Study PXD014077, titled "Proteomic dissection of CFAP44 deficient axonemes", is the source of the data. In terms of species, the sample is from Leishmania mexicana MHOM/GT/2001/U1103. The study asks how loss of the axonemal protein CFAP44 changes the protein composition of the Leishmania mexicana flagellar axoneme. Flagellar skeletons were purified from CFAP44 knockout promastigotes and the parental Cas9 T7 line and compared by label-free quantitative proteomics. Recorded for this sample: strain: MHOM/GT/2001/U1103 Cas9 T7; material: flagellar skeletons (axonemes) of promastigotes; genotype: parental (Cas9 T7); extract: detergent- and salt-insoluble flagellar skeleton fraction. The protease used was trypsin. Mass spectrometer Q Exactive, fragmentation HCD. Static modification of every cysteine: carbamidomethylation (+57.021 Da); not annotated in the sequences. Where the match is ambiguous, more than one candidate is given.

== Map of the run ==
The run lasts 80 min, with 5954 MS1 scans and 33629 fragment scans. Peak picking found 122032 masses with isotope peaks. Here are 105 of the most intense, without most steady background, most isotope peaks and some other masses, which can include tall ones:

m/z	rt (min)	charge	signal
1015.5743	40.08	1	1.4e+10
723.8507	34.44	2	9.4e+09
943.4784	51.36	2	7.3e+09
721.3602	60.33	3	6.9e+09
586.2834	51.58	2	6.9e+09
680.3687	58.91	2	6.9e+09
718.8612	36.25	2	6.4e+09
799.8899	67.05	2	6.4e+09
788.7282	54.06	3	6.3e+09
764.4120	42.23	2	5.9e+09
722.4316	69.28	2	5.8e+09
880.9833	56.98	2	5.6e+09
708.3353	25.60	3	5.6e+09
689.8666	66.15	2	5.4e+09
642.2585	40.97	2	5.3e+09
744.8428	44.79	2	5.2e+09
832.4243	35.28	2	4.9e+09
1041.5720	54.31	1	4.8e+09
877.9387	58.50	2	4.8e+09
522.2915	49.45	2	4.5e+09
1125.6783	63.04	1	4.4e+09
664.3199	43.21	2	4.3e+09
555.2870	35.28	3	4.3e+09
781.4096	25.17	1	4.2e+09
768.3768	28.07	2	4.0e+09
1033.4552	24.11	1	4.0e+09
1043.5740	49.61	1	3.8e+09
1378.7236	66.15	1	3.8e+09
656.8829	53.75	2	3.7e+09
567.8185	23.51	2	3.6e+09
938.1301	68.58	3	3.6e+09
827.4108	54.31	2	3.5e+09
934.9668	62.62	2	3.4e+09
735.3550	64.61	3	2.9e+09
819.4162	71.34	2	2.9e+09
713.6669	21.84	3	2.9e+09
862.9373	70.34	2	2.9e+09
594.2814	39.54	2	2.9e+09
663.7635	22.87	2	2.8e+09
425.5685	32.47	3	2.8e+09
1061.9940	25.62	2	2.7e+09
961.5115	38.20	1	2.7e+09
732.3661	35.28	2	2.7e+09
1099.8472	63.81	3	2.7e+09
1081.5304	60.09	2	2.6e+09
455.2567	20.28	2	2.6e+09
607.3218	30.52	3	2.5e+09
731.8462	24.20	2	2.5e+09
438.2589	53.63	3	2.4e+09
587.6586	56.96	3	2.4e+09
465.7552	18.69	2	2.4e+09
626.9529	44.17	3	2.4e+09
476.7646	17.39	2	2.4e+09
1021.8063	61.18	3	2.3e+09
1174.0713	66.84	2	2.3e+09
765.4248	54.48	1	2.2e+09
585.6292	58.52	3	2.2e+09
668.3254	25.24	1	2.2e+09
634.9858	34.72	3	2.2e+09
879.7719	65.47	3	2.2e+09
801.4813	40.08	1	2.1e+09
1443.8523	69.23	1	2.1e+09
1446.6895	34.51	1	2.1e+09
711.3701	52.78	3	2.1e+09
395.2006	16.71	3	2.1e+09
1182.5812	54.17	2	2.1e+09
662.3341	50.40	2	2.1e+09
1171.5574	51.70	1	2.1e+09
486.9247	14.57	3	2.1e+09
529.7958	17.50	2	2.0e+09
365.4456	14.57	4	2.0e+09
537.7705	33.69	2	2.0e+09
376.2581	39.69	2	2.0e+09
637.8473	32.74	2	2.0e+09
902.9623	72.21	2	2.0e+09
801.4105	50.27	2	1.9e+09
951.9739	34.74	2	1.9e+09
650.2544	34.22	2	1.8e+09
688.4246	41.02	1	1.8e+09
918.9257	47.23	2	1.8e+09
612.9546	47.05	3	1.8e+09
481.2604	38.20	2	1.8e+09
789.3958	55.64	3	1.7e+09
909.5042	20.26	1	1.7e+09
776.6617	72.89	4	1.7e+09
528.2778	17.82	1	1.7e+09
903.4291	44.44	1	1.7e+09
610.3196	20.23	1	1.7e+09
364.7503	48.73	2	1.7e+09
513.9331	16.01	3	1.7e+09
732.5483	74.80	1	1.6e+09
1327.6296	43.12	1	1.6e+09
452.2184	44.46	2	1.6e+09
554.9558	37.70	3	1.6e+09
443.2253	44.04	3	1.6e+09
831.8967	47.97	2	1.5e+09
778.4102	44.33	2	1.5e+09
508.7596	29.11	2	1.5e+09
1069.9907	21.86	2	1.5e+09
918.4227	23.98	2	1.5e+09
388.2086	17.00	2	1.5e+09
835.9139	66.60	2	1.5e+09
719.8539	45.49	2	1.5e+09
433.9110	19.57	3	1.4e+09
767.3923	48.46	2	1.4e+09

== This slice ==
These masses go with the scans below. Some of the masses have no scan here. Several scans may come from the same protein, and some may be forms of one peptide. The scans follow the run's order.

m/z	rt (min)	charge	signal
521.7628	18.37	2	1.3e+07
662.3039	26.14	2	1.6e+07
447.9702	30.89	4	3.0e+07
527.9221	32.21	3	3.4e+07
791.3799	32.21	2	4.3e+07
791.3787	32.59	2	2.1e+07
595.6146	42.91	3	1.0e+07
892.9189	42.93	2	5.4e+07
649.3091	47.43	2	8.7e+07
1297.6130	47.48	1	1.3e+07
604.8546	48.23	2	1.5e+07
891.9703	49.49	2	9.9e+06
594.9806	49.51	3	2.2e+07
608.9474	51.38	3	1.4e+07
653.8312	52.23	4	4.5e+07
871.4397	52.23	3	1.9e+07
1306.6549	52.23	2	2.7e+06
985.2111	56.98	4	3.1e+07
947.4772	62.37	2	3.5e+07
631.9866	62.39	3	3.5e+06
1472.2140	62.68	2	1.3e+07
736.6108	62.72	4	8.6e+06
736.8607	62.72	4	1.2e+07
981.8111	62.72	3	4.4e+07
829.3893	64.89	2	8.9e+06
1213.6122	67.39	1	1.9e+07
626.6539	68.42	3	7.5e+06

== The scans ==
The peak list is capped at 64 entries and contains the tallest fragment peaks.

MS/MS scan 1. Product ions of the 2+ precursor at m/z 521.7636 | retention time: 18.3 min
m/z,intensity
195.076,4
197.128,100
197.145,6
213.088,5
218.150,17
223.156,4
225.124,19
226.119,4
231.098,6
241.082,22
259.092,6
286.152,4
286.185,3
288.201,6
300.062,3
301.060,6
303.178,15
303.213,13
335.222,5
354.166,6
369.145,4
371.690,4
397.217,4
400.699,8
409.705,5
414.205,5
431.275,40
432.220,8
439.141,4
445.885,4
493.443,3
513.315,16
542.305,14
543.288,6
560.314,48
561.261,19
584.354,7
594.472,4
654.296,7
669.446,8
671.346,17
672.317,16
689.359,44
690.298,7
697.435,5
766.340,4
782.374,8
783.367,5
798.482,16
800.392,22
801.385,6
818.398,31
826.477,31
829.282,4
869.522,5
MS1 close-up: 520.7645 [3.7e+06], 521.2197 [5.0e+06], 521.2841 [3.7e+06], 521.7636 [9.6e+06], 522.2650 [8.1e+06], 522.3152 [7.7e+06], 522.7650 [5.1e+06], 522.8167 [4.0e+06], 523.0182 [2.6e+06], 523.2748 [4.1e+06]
First choice: [-17.0265]-QIEEEQRK
Confidence in the match: almost certain, 99%
Other candidates: -
Peak annotations: 197.128 (a2), 225.124 (b2), 231.098 (int. EE-CO), 241.082 (int. EE-H2O), 259.092 (int. EE), 286.185 (y2-NH3), 303.213 (y2), 354.166 (b3), 400.699 (y6-H2O(2+)), 409.705 (y6(2+)), 431.275 (y3), 542.305 (y4-H2O), 543.288 (y4-NH3), 560.314 (y4), 671.346 (y5-H2O), 689.359 (y5), 800.392 (y6-H2O), 801.385 (y6-NH3), 818.398 (y6)
Probably mixed in: RKLDALEAK, charge 2, m/z 522.31; its peaks: 218.150 (y2), 513.315 (b4), 584.354 (b5), 697.435 (b6), 826.477 (b7)

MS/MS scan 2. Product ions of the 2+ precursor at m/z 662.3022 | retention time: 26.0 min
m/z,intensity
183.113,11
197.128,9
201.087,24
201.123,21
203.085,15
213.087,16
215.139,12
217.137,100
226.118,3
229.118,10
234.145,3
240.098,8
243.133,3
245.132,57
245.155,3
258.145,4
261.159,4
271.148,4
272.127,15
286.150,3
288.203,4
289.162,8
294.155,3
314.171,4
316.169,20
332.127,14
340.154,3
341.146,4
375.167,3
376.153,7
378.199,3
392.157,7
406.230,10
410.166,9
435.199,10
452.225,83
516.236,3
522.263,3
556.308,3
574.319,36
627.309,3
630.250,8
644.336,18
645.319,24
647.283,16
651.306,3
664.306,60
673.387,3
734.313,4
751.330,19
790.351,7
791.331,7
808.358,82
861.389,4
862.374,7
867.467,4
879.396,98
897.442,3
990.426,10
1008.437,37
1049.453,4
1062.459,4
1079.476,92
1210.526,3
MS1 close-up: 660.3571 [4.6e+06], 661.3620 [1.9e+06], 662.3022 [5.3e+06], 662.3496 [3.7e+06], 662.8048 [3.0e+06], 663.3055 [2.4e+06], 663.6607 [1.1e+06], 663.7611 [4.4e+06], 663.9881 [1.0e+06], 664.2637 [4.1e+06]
First choice: LMAEAGSPDYNR
Confidence in the match: almost certain, 99%
Other candidates: -
Peak annotations: 201.087 (int. AE), 203.085 (int. MA), 213.087 (int. PD), 217.137 (a2), 245.132 (b2), 272.127 (int. AEA), 289.162 (y2), 316.169 (b3), 332.127 (int. MAE), 376.153 (int. PDY), 435.199 (y3-NH3), 452.225 (y3), 647.283 (y5-NH3), 664.306 (y5), 734.313 (y6-NH3), 751.330 (y6), 790.351 (y7-H2O), 791.331 (y7-NH3), 808.358 (y7), 861.389 (y8-H2O), 862.374 (y8-NH3), 879.396 (y8), 990.426 (y9-H2O), 1008.437 (y9), 1079.476 (y10), 1210.526 (y11)

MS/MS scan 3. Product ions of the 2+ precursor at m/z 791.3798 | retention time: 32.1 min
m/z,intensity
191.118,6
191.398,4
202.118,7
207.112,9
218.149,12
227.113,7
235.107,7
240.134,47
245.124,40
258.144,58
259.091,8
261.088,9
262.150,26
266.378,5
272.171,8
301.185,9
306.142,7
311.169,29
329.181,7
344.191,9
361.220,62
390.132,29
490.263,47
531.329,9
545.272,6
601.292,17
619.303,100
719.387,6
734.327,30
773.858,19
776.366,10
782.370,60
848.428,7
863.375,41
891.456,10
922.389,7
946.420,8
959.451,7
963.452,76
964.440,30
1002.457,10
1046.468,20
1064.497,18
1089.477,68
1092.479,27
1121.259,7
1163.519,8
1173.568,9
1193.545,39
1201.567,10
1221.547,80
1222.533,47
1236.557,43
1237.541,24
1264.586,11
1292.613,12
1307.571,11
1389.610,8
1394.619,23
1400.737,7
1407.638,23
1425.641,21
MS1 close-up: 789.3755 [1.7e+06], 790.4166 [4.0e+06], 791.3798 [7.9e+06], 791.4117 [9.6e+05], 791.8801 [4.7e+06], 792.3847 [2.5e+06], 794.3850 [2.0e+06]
First choice: GLSAFSREDEEVSR
Confidence in the match: almost certain, 99%
Other candidates: -
Peak annotations: 207.112 (int. FS-CO), 235.107 (int. FS), 240.134 (b3-H2O), 245.124 (y2-NH3), 258.144 (b3), 259.091 (int. EE), 262.150 (y2), 301.185 (a4), 306.142 (int. SAF), 311.169 (b4-H2O), 329.181 (b4), 344.191 (y3-NH3), 361.220 (y3), 490.263 (y4), 545.272 (b6-H2O), 601.292 (y5-H2O), 619.303 (y5), 719.387 (b7), 734.327 (y6), 782.370 (p-H2O(2+)), 848.428 (b8), 863.375 (y7), 946.420 (b9-NH3), 963.452 (b9), 1002.457 (y8-NH3), 1064.497 (a10), 1089.477 (y9-NH3), 1092.479 (b10), 1193.545 (a11), 1221.547 (b11), 1236.557 (y10-NH3), 1307.571 (y11-NH3), 1389.610 (b13-H2O), 1394.619 (y12-NH3), 1407.638 (b13)

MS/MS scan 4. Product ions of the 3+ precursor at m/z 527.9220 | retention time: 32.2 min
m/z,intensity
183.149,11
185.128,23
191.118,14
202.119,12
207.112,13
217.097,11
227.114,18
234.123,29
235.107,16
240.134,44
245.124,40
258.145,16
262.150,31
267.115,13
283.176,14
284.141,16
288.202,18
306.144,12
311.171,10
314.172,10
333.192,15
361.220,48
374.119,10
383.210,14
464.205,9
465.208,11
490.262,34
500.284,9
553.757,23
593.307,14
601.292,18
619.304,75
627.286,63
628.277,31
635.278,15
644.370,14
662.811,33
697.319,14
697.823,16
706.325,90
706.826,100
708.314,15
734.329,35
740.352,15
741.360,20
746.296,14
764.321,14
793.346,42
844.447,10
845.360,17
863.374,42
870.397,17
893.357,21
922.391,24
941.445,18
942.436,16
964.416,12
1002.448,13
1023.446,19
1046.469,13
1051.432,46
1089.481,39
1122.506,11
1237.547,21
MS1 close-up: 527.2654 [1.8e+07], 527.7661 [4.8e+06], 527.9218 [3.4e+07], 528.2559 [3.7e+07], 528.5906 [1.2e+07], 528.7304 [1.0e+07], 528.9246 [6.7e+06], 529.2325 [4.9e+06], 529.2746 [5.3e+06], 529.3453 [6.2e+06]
Same neutral mass as scan 3, in a different charge state and at about the same time. The peaks in common include that scan's b3, y2, y3, y4, y5, y6 and y7.
First choice: GLSAFSREDEEVSR
Confidence in the match: almost certain, 99%
Other candidates: -
Peak annotations: 207.112 (int. FS-CO), 217.097 (int. FS-H2O), 235.107 (int. FS), 240.134 (b3-H2O), 245.124 (y2-NH3), 258.145 (b3), 262.150 (y2), 306.144 (int. SAF), 311.171 (b4-H2O), 361.220 (y3), 374.119 (int. EDE), 490.262 (y4), 553.757 (y9(2+)), 601.292 (y5-H2O), 619.304 (y5), 627.286 (y10(2+)), 662.811 (y11(2+)), 697.319 (y12-H2O(2+)), 697.823 (y12-H2O(2+) iso1), 706.325 (y12(2+)), 706.826 (y12(2+) iso1), 734.329 (y6), 845.360 (y7-H2O), 863.374 (y7), 1002.448 (y8-NH3), 1089.481 (y9-NH3)

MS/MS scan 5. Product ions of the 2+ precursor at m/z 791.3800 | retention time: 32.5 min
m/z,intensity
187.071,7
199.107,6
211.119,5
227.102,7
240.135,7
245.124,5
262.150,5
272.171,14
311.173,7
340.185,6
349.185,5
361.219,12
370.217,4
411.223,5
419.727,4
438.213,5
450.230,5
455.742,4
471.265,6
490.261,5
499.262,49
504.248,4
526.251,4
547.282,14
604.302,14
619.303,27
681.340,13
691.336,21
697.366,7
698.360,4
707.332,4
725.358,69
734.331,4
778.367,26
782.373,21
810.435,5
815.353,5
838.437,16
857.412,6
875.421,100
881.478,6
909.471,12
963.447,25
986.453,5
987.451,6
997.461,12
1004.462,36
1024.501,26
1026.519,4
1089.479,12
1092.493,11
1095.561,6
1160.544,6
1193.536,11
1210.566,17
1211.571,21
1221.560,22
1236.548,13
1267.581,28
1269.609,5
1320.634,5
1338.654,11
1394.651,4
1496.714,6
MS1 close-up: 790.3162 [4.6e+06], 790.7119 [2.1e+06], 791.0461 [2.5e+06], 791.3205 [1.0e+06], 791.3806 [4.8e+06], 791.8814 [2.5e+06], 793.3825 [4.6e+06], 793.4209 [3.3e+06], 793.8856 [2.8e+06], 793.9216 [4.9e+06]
The same precursor as scan 3 and at about the same time. The peaks in common include scan 3's b9, b10, y2, y3, y4, y5 and y6.
First choice: GLSAFSREDEEVSR
Confidence in the match: highly likely, 90%
Other candidates: -
Peak annotations: 240.135 (b3-H2O), 245.124 (y2-NH3), 262.150 (y2), 311.173 (b4-H2O), 361.219 (y3), 490.261 (y4), 619.303 (y5), 734.331 (y6), 782.373 (p-H2O(2+)), 963.447 (b9), 1089.479 (y9-NH3), 1092.493 (b10), 1236.548 (y10-NH3)
Probably mixed in: ARAAEPELADADGVEPSSGPTSSR, charge 3, m/z 790.71; its peaks: 349.185 (y3), 370.217 (b4), 450.230 (y4), 499.262 (b5), 547.282 (y5), 604.302 (y6), 691.336 (y7), 725.358 (b7), 778.367 (y8), 838.437 (b8), 875.421 (y9), 909.471 (b9), 1004.462 (y10), 1024.501 (b10), 1210.566 (b12), 1267.581 (b13)

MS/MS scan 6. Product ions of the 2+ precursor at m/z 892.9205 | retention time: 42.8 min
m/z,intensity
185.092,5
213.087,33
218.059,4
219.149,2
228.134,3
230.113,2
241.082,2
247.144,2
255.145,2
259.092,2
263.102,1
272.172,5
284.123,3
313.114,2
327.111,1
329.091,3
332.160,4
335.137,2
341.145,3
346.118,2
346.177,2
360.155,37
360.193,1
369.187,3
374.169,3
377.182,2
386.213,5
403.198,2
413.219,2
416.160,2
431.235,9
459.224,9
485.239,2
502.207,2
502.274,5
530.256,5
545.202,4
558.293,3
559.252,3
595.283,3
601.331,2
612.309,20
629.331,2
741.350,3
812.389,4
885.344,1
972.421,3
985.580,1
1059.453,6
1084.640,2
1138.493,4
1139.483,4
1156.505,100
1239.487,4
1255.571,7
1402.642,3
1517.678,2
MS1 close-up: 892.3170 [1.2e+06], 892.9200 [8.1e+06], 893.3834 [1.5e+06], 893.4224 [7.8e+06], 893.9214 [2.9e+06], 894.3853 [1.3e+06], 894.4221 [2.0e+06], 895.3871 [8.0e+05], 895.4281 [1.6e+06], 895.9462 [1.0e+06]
First choice: VAPDFVPSCAEPENPR
Confidence in the match: almost certain, 99%
Other candidates: -
Peak annotations: 185.092 (int. PS), 213.087 (int. PD), 219.149 (int. FV-CO), 247.144 (int. FV), 255.145 (y2-NH3), 263.102 (int. DF), 272.172 (y2), 284.123 (int. APD), 341.145 (int. PEN), 360.155 (int. PDF), 369.187 (y3-NH3), 386.213 (y3), 416.160 (int. PSCA), 459.224 (int. PDFV), 530.256 (b5), 545.202 (int. PSCAE), 595.283 (y5-NH3), 601.331 (a6), 612.309 (y5), 629.331 (b6), 741.350 (y6), 812.389 (y7), 972.421 (y8), 1059.453 (y9), 1138.493 (y10-H2O), 1139.483 (y10-NH3), 1156.505 (y10), 1255.571 (y11), 1402.642 (y12), 1517.678 (y13)

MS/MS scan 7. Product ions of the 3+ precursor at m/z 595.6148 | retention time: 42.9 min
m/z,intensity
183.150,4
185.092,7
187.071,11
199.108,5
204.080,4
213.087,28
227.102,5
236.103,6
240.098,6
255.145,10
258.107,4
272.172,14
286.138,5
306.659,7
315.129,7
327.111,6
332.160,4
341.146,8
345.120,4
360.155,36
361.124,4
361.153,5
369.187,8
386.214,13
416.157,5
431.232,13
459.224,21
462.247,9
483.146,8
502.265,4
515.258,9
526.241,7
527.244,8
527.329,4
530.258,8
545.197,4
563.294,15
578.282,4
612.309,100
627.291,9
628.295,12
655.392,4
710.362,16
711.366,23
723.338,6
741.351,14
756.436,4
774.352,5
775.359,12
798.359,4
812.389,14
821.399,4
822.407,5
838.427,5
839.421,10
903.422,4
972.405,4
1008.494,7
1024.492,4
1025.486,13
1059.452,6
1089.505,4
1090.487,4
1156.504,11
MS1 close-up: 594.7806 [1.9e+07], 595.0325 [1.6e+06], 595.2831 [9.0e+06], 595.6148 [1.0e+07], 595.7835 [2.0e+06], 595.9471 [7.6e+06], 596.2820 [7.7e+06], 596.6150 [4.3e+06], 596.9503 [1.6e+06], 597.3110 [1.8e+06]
The same neutral mass as scan 6, in a different charge state and at about the same time. Recurring here: that scan's b5, y2, y3, y5, y6, y7, y9 and y10.
First choice: VAPDFVPSCAEPENPR
Confidence in the match: almost certain, 99%
Other candidates: -
Peak annotations: 255.145 (y2-NH3), 272.172 (y2), 306.659 (y5(2+)), 327.111 (int. PSC-H2O), 341.146 (int. PEN), 345.120 (int. PSC), 360.155 (int. PDF), 369.187 (y3-NH3), 386.214 (y3), 416.157 (int. PSCA), 459.224 (int. PDFV), 502.265 (a5), 515.258 (y4), 530.258 (b5), 612.309 (y5), 628.295 (y11(2+)), 723.338 (y6-H2O), 741.351 (y6), 812.389 (y7), 1059.452 (y9), 1156.504 (y10)

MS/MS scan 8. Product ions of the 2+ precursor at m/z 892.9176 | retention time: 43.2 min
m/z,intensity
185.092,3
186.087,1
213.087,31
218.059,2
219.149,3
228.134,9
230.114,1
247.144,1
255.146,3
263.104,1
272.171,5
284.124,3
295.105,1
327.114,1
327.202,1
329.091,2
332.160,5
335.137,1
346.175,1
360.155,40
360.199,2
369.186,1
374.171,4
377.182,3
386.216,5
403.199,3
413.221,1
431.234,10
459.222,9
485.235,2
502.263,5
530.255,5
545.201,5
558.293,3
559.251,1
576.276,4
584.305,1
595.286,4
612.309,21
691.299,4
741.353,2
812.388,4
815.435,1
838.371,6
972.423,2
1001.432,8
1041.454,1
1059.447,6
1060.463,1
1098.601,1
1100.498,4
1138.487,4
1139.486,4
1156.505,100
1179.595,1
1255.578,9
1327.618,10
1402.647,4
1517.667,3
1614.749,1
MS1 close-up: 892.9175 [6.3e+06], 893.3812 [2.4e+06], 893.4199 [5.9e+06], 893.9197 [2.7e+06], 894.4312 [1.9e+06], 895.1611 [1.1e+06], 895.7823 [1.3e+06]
The same neutral mass as scan 7, in a different charge state and at about the same time. Recurring here: scan 7's b5, y2, y3, y5, y6, y7, y9 and y10.
First choice: VAPDFVPSCAEPENPR
Confidence in the match: almost certain, 99%
Other candidates: -
Peak annotations: 185.092 (int. PS), 213.087 (int. PD), 219.149 (int. FV-CO), 247.144 (int. FV), 255.146 (y2-NH3), 263.104 (int. DF), 272.171 (y2), 284.124 (int. APD), 360.155 (int. PDF), 369.186 (y3-NH3), 386.216 (y3), 459.222 (int. PDFV), 502.263 (a5), 530.255 (b5), 545.201 (int. PSCAE), 595.286 (y5-NH3), 612.309 (y5), 741.353 (y6), 812.388 (y7), 972.423 (y8), 1041.454 (y9-H2O), 1059.447 (y9), 1138.487 (y10-H2O), 1139.486 (y10-NH3), 1156.505 (y10), 1255.578 (y11), 1402.647 (y12), 1517.667 (y13), 1614.749 (y14)

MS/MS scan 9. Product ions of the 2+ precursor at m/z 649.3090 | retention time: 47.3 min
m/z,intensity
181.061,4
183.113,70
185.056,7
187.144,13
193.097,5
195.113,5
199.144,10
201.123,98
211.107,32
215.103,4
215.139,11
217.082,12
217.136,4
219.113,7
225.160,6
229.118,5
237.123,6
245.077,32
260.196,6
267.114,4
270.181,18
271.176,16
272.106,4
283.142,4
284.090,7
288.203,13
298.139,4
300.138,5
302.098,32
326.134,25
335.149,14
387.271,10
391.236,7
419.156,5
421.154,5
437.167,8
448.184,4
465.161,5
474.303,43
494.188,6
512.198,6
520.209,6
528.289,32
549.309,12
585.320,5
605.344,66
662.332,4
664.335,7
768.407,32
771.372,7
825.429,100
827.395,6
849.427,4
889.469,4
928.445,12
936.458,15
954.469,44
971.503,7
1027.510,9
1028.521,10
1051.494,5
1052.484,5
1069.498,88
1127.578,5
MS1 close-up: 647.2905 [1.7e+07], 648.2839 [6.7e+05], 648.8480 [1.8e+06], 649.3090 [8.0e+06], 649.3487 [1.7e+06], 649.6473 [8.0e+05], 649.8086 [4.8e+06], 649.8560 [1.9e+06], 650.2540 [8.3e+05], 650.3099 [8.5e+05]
First choice: EVDEGYMSVIR
Confidence in the match: almost certain, 99%
Other candidates: -
Peak annotations: 201.123 (a2), 211.107 (b2-H2O), 215.103 (int. VD), 217.082 (int. DE-CO), 229.118 (b2), 245.077 (int. DE), 271.176 (y2-NH3), 284.090 (int. DEG-H2O), 288.203 (y2), 302.098 (int. DEG), 326.134 (b3-H2O), 387.271 (y3), 465.161 (int. DEGY), 474.303 (y4), 512.198 (b5-H2O), 605.344 (y5), 768.407 (y6), 825.429 (y7), 936.458 (y8-H2O), 954.469 (y8), 1051.494 (y9-H2O), 1069.498 (y9)

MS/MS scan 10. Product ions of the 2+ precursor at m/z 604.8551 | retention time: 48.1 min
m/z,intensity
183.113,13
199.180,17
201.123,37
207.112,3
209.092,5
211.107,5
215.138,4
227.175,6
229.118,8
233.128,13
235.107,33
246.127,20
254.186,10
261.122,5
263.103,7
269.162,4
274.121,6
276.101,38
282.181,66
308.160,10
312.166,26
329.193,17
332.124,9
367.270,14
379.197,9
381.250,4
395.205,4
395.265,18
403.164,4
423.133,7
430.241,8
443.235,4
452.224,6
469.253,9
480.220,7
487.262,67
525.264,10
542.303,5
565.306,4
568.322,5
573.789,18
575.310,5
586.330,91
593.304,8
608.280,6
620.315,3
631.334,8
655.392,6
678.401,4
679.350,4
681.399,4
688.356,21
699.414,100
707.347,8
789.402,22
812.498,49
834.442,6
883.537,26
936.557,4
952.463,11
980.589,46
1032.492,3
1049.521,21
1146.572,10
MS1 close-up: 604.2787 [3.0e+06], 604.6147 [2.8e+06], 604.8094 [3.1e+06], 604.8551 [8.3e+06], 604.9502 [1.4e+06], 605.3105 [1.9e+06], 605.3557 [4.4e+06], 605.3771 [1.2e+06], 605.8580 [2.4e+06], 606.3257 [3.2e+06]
First choice: EVPAIIVGTPGR
Confidence in the match: almost certain, 99%
Other candidates: -
Peak annotations: 199.180 (int. II-CO), 201.123 (a2), 211.107 (b2-H2O), 227.175 (int. II), 229.118 (b2), 282.181 (int. PAI), 308.160 (b3-H2O), 312.166 (y3-NH3), 329.193 (y3), 379.197 (b4-H2O), 381.250 (int. VPAI), 395.265 (int. PAII), 430.241 (y4), 469.253 (y5-H2O), 487.262 (y5), 568.322 (y6-H2O), 586.330 (y6), 681.399 (y7-H2O), 699.414 (y7), 812.498 (y8), 883.537 (y9), 980.589 (y10)

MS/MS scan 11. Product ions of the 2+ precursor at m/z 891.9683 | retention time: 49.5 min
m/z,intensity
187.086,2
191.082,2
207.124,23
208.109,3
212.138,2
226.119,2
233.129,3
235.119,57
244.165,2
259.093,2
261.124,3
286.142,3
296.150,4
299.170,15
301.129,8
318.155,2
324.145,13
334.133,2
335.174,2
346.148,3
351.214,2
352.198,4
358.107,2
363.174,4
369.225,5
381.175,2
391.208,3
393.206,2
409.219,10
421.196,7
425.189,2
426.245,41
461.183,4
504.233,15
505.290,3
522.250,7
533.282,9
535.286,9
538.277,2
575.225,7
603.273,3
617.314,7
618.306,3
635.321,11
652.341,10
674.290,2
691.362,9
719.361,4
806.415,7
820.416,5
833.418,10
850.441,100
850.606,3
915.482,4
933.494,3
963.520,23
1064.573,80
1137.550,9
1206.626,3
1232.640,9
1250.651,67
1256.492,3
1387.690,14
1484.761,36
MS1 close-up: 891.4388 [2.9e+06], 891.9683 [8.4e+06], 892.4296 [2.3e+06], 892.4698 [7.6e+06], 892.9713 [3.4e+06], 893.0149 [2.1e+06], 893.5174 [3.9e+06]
First choice: AVQPHWTIPTPEGPPR
Confidence in the match: almost certain, 99%
Other candidates: -
Peak annotations: 207.124 (int. PH-CO), 226.119 (int. QP), 235.119 (int. PH), 296.150 (int. HW-CO), 299.170 (b3), 324.145 (int. HW), 351.214 (y3-H2O), 352.198 (y3-NH3), 363.174 (int. QPH), 369.225 (y3), 381.175 (int. PEGP), 409.219 (y4-NH3), 421.196 (int. PHW), 426.245 (y4), 505.290 (a5), 533.282 (b5), 538.277 (int. HWTI), 617.314 (y11-NH3(2+)), 652.341 (y6), 691.362 (a6), 719.361 (b6), 820.416 (b7), 833.418 (y8-NH3), 850.441 (y8), 915.482 (b8-H2O), 933.494 (b8), 963.520 (y9), 1064.573 (y10), 1232.640 (y11-H2O), 1250.651 (y11), 1484.761 (y13)

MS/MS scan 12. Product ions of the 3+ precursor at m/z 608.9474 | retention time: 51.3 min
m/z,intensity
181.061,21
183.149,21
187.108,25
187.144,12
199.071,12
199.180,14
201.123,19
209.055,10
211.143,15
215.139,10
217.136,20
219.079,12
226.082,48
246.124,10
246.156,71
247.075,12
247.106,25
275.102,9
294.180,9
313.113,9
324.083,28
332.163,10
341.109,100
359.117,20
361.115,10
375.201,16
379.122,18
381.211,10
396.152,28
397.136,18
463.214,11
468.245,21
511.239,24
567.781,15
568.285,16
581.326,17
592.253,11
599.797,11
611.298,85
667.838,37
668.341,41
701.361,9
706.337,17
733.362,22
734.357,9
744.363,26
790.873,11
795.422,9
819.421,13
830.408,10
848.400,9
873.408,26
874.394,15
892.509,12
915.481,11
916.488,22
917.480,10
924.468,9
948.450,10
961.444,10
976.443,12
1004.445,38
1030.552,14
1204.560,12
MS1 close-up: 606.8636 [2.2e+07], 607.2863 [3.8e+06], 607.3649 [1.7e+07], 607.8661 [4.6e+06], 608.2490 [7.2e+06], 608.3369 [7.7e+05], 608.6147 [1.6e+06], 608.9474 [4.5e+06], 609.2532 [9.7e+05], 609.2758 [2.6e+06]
First choice: ENDMLSLMETEREAR with an M+1 precursor
Confidence in the match: almost certain, 99%
Other candidates: -
Peak annotations: 201.123 (int. LS), 219.079 (int. DM-CO), 226.082 (b2-H2O), 246.156 (y2), 247.075 (int. DM), 332.163 (int. MLS), 341.109 (b3-H2O), 359.117 (b3), 361.115 (int. NDM), 375.201 (y3), 511.239 (y8(2+)), 567.781 (y9(2+)), 568.285 (y9(2+) iso1), 611.298 (y10(2+)), 667.838 (y11(2+)), 668.341 (y11(2+) iso1), 733.362 (y12(2+)), 744.363 (y6-NH3), 790.873 (y13(2+)), 873.408 (y7-NH3), 1004.445 (y8-NH3), 1204.560 (y10-NH3)

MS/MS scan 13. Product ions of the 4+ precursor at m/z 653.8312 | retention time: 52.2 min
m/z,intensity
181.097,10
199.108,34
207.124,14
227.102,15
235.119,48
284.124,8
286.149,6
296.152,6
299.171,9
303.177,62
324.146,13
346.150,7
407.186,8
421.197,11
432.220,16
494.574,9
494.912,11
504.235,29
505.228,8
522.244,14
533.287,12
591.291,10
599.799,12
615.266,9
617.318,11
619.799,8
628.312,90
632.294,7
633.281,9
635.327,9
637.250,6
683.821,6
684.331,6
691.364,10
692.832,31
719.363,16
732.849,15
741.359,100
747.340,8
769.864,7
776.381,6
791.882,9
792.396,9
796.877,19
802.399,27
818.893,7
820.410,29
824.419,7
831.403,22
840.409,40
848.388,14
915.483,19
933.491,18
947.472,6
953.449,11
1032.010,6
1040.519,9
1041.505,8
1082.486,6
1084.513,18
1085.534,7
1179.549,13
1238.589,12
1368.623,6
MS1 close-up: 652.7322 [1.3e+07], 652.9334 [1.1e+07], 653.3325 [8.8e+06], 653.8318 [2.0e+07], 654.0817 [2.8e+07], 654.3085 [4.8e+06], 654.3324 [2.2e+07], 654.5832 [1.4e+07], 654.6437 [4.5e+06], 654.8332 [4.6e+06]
Relative to scan 11, the neutral mass is about 829.37 Da heavier. The peaks in common include scan 11's b3, b5, b6, b7 and b8.
First choice: AVQPHWTIPTPEGPPRTWEEQR
Confidence in the match: almost certain, 99%
Other candidates: -
Peak annotations: 181.097 (int. PT-H2O), 199.108 (int. PT), 207.124 (int. PH-CO), 227.102 (int. PE), 235.119 (int. PH), 284.124 (int. PEG), 286.149 (y2-NH3), 296.152 (int. HW-CO), 299.171 (b3), 303.177 (y2), 324.146 (int. HW), 421.197 (int. PHW), 432.220 (y3), 494.574 (y12(3+)), 494.912 (y12(3+) iso1), 522.244 (int. PHWT), 533.287 (b5), 591.291 (y9-NH3(2+)), 599.799 (y9(2+)), 619.799 (y10-NH3(2+)), 628.312 (y10(2+)), 635.327 (int. PHWTI), 683.821 (y11-H2O(2+)), 691.364 (a6), 692.832 (y11(2+)), 719.363 (b6), 732.849 (y12-NH3(2+)), 741.359 (y12(2+)), 747.340 (y5), 791.882 (y13(2+)), 802.399 (b7-H2O), 820.410 (b7), 831.403 (y14-H2O(2+)), 840.409 (y14(2+)), 848.388 (y6), 915.483 (b8-H2O), 933.491 (b8), 947.472 (y16(2+)), 1032.010 (y17-NH3(2+)), 1040.519 (y17(2+)), 1084.513 (y8-NH3), 1238.589 (y10-NH3)

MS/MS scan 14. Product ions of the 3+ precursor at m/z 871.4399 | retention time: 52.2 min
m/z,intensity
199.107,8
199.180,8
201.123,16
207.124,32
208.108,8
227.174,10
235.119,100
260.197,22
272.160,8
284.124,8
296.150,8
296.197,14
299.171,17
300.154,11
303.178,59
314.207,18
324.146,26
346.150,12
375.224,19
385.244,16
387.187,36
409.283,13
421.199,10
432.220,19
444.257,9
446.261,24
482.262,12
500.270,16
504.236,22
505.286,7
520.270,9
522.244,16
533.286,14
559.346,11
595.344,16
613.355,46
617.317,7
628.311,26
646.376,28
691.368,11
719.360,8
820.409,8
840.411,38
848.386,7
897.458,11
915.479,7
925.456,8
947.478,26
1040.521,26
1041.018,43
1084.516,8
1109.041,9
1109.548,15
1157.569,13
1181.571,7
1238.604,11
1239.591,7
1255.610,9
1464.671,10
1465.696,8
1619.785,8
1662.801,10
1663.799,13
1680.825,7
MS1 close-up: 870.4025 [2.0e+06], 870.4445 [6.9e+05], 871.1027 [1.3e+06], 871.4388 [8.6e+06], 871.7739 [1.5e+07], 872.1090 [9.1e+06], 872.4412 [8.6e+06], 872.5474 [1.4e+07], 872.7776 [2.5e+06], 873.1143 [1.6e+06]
The same neutral mass as scan 13, in a different charge state and at about the same time. Shared peaks include that scan's b7, y2, y3, y6, y10(2+), y14(2+), y16(2+) and y17(2+).
First choice: AVQPHWTIPTPEGPPRTWEEQR
Confidence in the match: highly likely, 90%
Other candidates: -
Peak annotations: 284.124 (int. PEG), 299.171 (b3), 303.178 (y2), 421.199 (int. PHW), 432.220 (y3), 505.286 (a5), 522.244 (int. PHWT), 533.286 (b5), 628.311 (y10(2+)), 691.368 (a6), 719.360 (b6), 820.409 (b7), 840.411 (y14(2+)), 848.386 (y6), 915.479 (b8-H2O), 947.478 (y16(2+)), 1040.521 (y17(2+)), 1041.018 (y17(2+) iso1), 1084.516 (y8-NH3), 1109.041 (y18(2+)), 1109.548 (y18(2+) iso1), 1157.569 (y19(2+)), 1181.571 (y9-NH3), 1238.604 (y10-NH3), 1255.610 (y10), 1464.671 (y12-NH3), 1662.801 (y14-NH3), 1663.799 (y14-NH3 iso1)

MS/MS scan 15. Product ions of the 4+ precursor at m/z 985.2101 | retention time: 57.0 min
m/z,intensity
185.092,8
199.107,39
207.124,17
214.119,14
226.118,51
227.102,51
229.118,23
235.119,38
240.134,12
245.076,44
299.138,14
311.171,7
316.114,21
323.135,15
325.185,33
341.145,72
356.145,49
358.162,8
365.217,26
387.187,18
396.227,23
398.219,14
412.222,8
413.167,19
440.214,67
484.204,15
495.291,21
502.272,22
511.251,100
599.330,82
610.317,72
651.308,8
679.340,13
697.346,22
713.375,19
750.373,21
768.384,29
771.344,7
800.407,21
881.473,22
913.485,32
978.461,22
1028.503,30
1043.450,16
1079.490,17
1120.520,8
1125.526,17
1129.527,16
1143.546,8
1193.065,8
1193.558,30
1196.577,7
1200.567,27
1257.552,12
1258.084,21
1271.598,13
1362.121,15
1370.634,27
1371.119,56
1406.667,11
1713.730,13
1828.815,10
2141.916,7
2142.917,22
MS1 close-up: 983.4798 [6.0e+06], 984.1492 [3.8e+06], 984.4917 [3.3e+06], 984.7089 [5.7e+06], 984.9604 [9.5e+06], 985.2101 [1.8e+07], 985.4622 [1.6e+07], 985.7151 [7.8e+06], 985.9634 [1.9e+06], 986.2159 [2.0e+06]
First choice: DPQVAVSALDEAPEEGAVSDGEREAAAAGDDLSNPHAFK with an M+2 precursor
Confidence in the match: almost certain, 99%
Other candidates: -
Peak annotations: 185.092 (a2), 199.107 (int. PE-CO), 207.124 (int. PH-CO), 214.119 (int. AAA), 226.118 (int. PQ), 227.102 (int. PE), 229.118 (int. LD), 235.119 (int. PH), 245.076 (int. DE), 316.114 (int. DEA), 323.135 (b3-H2O), 325.185 (int. PQV), 341.145 (b3), 356.145 (int. PEE), 358.162 (int. LDE), 365.217 (y3), 387.187 (int. SALD), 413.167 (int. DEAP), 440.214 (b4), 484.204 (int. PEEGA), 495.291 (int. PQVAV), 502.272 (y4), 511.251 (b5), 599.330 (y5), 610.317 (b6), 679.340 (b7-H2O), 697.346 (b7), 713.375 (y6), 750.373 (b8-H2O), 768.384 (b8), 800.407 (y7), 881.473 (b9), 913.485 (y8), 978.461 (y19(2+)), 1028.503 (y9), 1079.490 (y21(2+)), 1120.520 (y22-NH3(2+)), 1125.526 (b11), 1143.546 (y10), 1193.065 (y24(2+)), 1193.558 (y24(2+) iso1), 1196.577 (b12), 1200.567 (y11), 1271.598 (y12), 1362.121 (y27-NH3(2+)), 1370.634 (y27(2+))

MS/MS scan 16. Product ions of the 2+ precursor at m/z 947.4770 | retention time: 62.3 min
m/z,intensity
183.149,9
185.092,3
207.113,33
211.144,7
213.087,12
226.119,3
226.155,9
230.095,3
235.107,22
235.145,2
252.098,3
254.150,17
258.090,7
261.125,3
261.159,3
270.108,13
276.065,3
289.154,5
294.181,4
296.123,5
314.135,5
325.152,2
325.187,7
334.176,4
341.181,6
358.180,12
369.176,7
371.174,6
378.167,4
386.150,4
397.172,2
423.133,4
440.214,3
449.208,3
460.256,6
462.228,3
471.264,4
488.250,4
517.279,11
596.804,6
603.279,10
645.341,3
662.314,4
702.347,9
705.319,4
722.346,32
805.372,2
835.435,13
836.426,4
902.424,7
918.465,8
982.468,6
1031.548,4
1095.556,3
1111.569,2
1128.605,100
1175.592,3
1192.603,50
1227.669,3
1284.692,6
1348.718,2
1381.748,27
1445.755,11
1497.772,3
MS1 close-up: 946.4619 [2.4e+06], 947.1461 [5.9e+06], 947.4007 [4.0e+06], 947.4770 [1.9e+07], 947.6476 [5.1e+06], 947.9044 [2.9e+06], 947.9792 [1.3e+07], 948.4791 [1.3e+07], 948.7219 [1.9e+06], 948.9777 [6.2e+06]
First choice: AYVDPGVPLM[+15.9949]LPYSAER
Confidence in the match: almost certain, 99%
Other candidates: -
Peak annotations: 207.113 (a2), 235.107 (b2), 254.150 (int. PGV), 270.108 (int. DPG), 334.176 (b3), 358.180 (int. PLM[+15.9949]), 369.176 (int. VDPG), 378.167 (int. YVD), 449.208 (b4), 462.228 (y4), 471.264 (int. PLM[+15.9949]L), 596.804 (y10(2+)), 603.279 (b6), 702.347 (b7), 705.319 (y6-NH3), 722.346 (y6), 835.435 (y7), 918.465 (y8-CH4SO), 982.468 (y8), 1031.548 (y9-CH4SO), 1095.556 (y9), 1128.605 (y10-CH4SO), 1175.592 (y10-NH3), 1192.603 (y10), 1227.669 (y11-CH4SO), 1284.692 (y12-CH4SO), 1348.718 (y12), 1381.748 (y13-CH4SO), 1445.755 (y13)

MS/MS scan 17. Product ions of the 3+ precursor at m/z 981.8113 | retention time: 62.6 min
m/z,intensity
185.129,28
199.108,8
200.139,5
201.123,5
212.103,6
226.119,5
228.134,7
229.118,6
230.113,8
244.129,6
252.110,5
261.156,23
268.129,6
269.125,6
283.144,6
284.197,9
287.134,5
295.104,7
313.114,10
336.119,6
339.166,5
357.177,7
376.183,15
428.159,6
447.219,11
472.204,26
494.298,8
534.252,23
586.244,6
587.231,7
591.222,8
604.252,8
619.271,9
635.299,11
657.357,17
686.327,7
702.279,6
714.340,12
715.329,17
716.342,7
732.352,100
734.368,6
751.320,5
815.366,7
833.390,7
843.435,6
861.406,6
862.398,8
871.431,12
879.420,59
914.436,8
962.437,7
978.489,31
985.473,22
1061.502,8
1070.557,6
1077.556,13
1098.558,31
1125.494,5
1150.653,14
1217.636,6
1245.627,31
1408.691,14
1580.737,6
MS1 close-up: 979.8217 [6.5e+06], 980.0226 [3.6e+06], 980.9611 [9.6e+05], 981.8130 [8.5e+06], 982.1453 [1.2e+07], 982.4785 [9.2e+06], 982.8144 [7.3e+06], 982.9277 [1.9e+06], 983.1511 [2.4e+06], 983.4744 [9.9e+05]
First choice: ALVEGTYHNLFYGDGTQVVFPTSADNK
Confidence in the match: almost certain, 99%
Other candidates: -
Peak annotations: 185.129 (b2), 199.108 (int. PT), 200.139 (int. NL-CO), 201.123 (int. VE-CO), 212.103 (int. TQ-H2O), 228.134 (int. NL), 229.118 (int. VE), 230.113 (int. TQ), 244.129 (y2-NH3), 252.110 (int. HN), 261.156 (y2), 269.125 (int. GTQ-H2O), 284.197 (b3), 287.134 (int. GTQ), 336.119 (int. YGD), 357.177 (int. PTSA), 376.183 (y3), 447.219 (y4), 472.204 (int. PTSAD), 534.252 (y5), 586.244 (int. PTSADN), 635.299 (y6), 714.340 (y7-H2O), 715.329 (y7-NH3), 732.352 (y7), 734.368 (b7), 843.435 (a8), 861.406 (y8-H2O), 862.398 (y8-NH3), 871.431 (b8), 879.420 (y8), 914.436 (y17-H2O(2+)), 978.489 (y9), 985.473 (b9), 1070.557 (a10), 1077.556 (y10), 1098.558 (b10), 1217.636 (a11), 1245.627 (b11), 1408.691 (b12), 1580.737 (b14)

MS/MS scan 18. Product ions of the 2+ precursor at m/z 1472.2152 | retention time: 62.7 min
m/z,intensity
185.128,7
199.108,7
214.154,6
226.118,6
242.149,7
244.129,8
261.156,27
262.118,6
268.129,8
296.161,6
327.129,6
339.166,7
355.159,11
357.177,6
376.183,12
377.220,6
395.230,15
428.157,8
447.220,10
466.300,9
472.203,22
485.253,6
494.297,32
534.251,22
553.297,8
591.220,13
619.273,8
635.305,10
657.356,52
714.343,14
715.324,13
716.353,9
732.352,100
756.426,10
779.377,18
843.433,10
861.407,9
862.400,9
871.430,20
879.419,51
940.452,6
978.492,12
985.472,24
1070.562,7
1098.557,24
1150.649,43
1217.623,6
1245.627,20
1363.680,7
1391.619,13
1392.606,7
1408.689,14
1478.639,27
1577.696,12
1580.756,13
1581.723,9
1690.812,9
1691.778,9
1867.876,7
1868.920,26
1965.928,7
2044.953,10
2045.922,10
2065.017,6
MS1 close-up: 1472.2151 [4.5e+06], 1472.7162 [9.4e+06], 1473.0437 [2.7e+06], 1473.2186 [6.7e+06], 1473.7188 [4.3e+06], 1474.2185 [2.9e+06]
The same neutral mass as scan 17, at another charge and at about the same time. The peaks in common include that scan's y2, y3, y4, y5, y6, y7, y8 and y9.
First choice: ALVEGTYHNLFYGDGTQVVFPTSADNK
Confidence in the match: almost certain, 99%
Other candidates: -
Peak annotations: 185.128 (b2), 199.108 (int. PT), 244.129 (y2-NH3), 261.156 (y2), 357.177 (int. PTSA), 376.183 (y3), 395.230 (b4-H2O), 447.220 (y4), 472.203 (int. PTSAD), 534.251 (y5), 553.297 (b6-H2O), 635.305 (y6), 714.343 (y7-H2O), 715.324 (y7-NH3), 732.352 (y7), 843.433 (a8), 861.407 (y8-H2O), 862.400 (y8-NH3), 871.430 (b8), 879.419 (y8), 978.492 (y9), 985.472 (b9), 1070.562 (a10), 1098.557 (b10), 1217.623 (a11), 1245.627 (b11), 1363.680 (y13), 1408.689 (b12), 1965.928 (b18), 2065.017 (b19)

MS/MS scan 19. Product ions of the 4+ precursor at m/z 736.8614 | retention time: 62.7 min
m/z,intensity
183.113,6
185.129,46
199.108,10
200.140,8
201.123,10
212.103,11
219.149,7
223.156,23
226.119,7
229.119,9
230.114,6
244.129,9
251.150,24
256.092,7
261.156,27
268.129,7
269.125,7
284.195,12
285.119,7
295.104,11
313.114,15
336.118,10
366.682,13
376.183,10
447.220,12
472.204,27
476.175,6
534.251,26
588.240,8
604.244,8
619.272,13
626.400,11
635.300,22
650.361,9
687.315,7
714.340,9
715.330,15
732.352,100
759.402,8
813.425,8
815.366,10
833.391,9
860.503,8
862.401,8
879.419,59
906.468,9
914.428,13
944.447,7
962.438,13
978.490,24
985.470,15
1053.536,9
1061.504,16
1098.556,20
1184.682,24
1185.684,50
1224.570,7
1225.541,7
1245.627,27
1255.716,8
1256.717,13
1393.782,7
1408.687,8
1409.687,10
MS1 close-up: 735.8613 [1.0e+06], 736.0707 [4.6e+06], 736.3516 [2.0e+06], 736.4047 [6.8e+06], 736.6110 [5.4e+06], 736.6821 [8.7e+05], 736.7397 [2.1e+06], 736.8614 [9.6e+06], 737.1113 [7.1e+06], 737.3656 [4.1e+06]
First choice: ALVEGTYHNLFYGDGTQVVFPTSADNK with an M+1 precursor
Confidence in the match: almost certain, 98%
Other candidates: -
Peak annotations: 185.129 (b2), 199.108 (int. PT), 201.123 (int. VE-CO), 212.103 (int. TQ-H2O), 229.119 (int. VE), 230.114 (int. TQ), 244.129 (y2-NH3), 261.156 (y2), 284.195 (b3), 336.118 (int. YGD), 366.682 (y7(2+)), 376.183 (y3), 447.220 (y4), 472.204 (int. PTSAD), 534.251 (y5), 635.300 (y6), 714.340 (y7-H2O), 715.330 (y7-NH3), 732.352 (y7), 862.401 (y8-NH3), 879.419 (y8), 914.428 (y17-H2O(2+)), 978.490 (y9), 985.470 (b9), 1098.556 (b10), 1245.627 (b11), 1408.687 (b12), 1409.687 (b12 iso1)

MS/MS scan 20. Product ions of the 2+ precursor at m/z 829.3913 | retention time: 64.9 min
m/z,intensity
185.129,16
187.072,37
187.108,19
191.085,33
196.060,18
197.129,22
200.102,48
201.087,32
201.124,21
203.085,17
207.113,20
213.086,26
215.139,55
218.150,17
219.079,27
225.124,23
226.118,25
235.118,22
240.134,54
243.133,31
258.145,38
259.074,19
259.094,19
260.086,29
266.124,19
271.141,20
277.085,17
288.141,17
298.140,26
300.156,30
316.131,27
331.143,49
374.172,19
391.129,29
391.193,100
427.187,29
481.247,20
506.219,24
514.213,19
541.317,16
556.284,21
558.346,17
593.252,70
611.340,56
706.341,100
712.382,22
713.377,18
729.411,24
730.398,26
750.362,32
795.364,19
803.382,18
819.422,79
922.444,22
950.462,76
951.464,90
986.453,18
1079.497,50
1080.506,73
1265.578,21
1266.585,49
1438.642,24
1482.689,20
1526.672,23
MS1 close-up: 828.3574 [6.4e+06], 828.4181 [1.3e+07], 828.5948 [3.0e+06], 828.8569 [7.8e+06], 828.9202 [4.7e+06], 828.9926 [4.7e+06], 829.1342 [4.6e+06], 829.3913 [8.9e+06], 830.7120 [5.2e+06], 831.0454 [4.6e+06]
First choice: no confident match
A peptide near this m/z would explain some peaks: MSGDWEMILSDSER, charge 2, m/z 828.36; its peaks: 219.079 (b2), 391.129 (b4), 391.193 (y3), 506.219 (y4), 593.252 (y5), 706.341 (y6), 819.422 (y7), 950.462 (y8), 1079.497 (y9), 1265.578 (y10)

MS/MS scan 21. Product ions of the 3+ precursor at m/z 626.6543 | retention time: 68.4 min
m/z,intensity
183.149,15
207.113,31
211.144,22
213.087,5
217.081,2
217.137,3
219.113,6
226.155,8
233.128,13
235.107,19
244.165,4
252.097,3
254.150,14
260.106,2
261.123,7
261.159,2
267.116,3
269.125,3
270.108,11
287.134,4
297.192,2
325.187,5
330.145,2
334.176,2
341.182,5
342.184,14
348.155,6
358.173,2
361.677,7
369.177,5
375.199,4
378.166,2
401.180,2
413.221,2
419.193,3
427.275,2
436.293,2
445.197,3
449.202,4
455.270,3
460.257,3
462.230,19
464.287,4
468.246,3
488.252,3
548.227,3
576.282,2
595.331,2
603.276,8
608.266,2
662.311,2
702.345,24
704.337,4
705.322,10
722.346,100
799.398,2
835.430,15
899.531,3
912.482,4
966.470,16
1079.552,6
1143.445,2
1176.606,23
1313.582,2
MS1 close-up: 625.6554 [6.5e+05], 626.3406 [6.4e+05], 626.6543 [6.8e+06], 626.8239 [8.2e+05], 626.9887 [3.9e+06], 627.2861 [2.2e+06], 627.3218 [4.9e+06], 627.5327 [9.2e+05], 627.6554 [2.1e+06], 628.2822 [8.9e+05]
Relative to scan 16, this peptide measures about 16.00 Da lighter. Recurring here: that scan's b2, b3, b4, b6, b7, y4, y6 and y7. Moved by the same mass: that scan's y8 to 966.470, y9 to 1079.552, y10 to 1176.606.
First choice: AYVDPGVPLMLPYSAER
Confidence in the match: almost certain, 99%
Other candidates: -
Peak annotations: 183.149 (int. PL-CO), 207.113 (a2), 211.144 (int. PL), 213.087 (int. DP), 233.128 (int. PY-CO), 235.107 (b2), 254.150 (int. PGV), 261.123 (int. PY), 270.108 (int. DPG), 287.134 (y2-NH3), 330.145 (int. PYS-H2O), 334.176 (b3), 342.184 (int. PLM), 348.155 (int. PYS), 358.173 (y3-NH3), 361.677 (y6(2+)), 369.177 (int. VDPG), 375.199 (y3), 378.166 (int. YVD), 419.193 (int. PYSA), 449.202 (b4), 455.270 (int. PLML), 462.230 (y4), 464.287 (int. PGVPL), 603.276 (b6), 608.266 (y5-NH3), 702.345 (b7), 704.337 (y6-H2O), 705.322 (y6-NH3), 722.346 (y6), 799.398 (b8), 835.430 (y7), 912.482 (b9), 966.470 (y8), 1079.552 (y9), 1176.606 (y10)

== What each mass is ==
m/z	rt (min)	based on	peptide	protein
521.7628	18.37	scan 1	[-17.0265]-QIEEEQRK	Uncharacterized protein (E9AXE9)
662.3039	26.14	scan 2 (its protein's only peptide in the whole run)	LMAEAGSPDYNR	Putative 40S ribosomal protein S33 (E9AYE2) (rests on one peptide)
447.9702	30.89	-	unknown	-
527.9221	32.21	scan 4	GLSAFSREDEEVSR	Uncharacterized protein (E9AXE9)
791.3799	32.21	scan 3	GLSAFSREDEEVSR	Uncharacterized protein (E9AXE9)
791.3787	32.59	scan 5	GLSAFSREDEEVSR	Uncharacterized protein (E9AXE9)
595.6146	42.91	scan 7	VAPDFVPSCAEPENPR	Uncharacterized protein (E9AXE9)
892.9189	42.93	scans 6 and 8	VAPDFVPSCAEPENPR	Uncharacterized protein (E9AXE9)
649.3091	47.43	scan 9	EVDEGYMSVIR	Uncharacterized protein (E9AXE9)
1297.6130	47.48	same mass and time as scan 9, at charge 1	EVDEGYMSVIR	Uncharacterized protein (E9AXE9)
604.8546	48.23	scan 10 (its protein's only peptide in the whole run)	EVPAIIVGTPGR	RNA helicase (E9AVE1) (rests on one peptide)
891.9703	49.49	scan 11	AVQPHWTIPTPEGPPR	Uncharacterized protein (E9AXE9)
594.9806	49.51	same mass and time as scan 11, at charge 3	AVQPHWTIPTPEGPPR	Uncharacterized protein (E9AXE9)
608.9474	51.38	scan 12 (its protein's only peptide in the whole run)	ENDMLSLMETEREAR with an M+1 precursor	Putative 40S ribosomal protein S33 (E9AYE2) (rests on one peptide)
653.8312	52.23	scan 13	AVQPHWTIPTPEGPPRTWEEQR	Uncharacterized protein (E9AXE9)
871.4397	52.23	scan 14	AVQPHWTIPTPEGPPRTWEEQR	Uncharacterized protein (E9AXE9)
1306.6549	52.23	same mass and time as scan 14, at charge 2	AVQPHWTIPTPEGPPRTWEEQR	Uncharacterized protein (E9AXE9)
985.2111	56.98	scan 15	DPQVAVSALDEAPEEGAVSDGEREAAAAGDDLSNPHAFK with an M+2 precursor	Uncharacterized protein (E9AXE9)
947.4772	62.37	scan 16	AYVDPGVPLM[+15.9949]LPYSAER	Uncharacterized protein (E9AXE9)
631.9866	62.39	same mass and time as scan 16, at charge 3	AYVDPGVPLM[+15.9949]LPYSAER	Uncharacterized protein (E9AXE9)
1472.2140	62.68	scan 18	ALVEGTYHNLFYGDGTQVVFPTSADNK	Uncharacterized protein (E9AXE9)
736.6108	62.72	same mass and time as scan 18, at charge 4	ALVEGTYHNLFYGDGTQVVFPTSADNK	Uncharacterized protein (E9AXE9)
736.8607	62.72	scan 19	ALVEGTYHNLFYGDGTQVVFPTSADNK with an M+1 precursor	Uncharacterized protein (E9AXE9)
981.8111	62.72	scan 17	ALVEGTYHNLFYGDGTQVVFPTSADNK	Uncharacterized protein (E9AXE9)
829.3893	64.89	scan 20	unknown	-
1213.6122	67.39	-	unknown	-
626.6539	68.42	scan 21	AYVDPGVPLMLPYSAER	Uncharacterized protein (E9AXE9)

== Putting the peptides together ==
- Scans 1, 3, 4, 5, 6, 7, 8, 9, 11, 13, 14, 15, 16, 17, 18, 19 and 21: 9 peptides of Uncharacterized protein (LMXM_25_0715, E9AXE9). These scans cover residues 28-66, 71-95, 136-174, 183-209, 212-219 and 241-256 of its 278 residues.
- Scans 2 and 12: 2 peptides of Putative 40S ribosomal protein S33 (LMXM_26_1630, E9AYE2). These scans cover residues 47-58 and 70-84 of its 87 residues.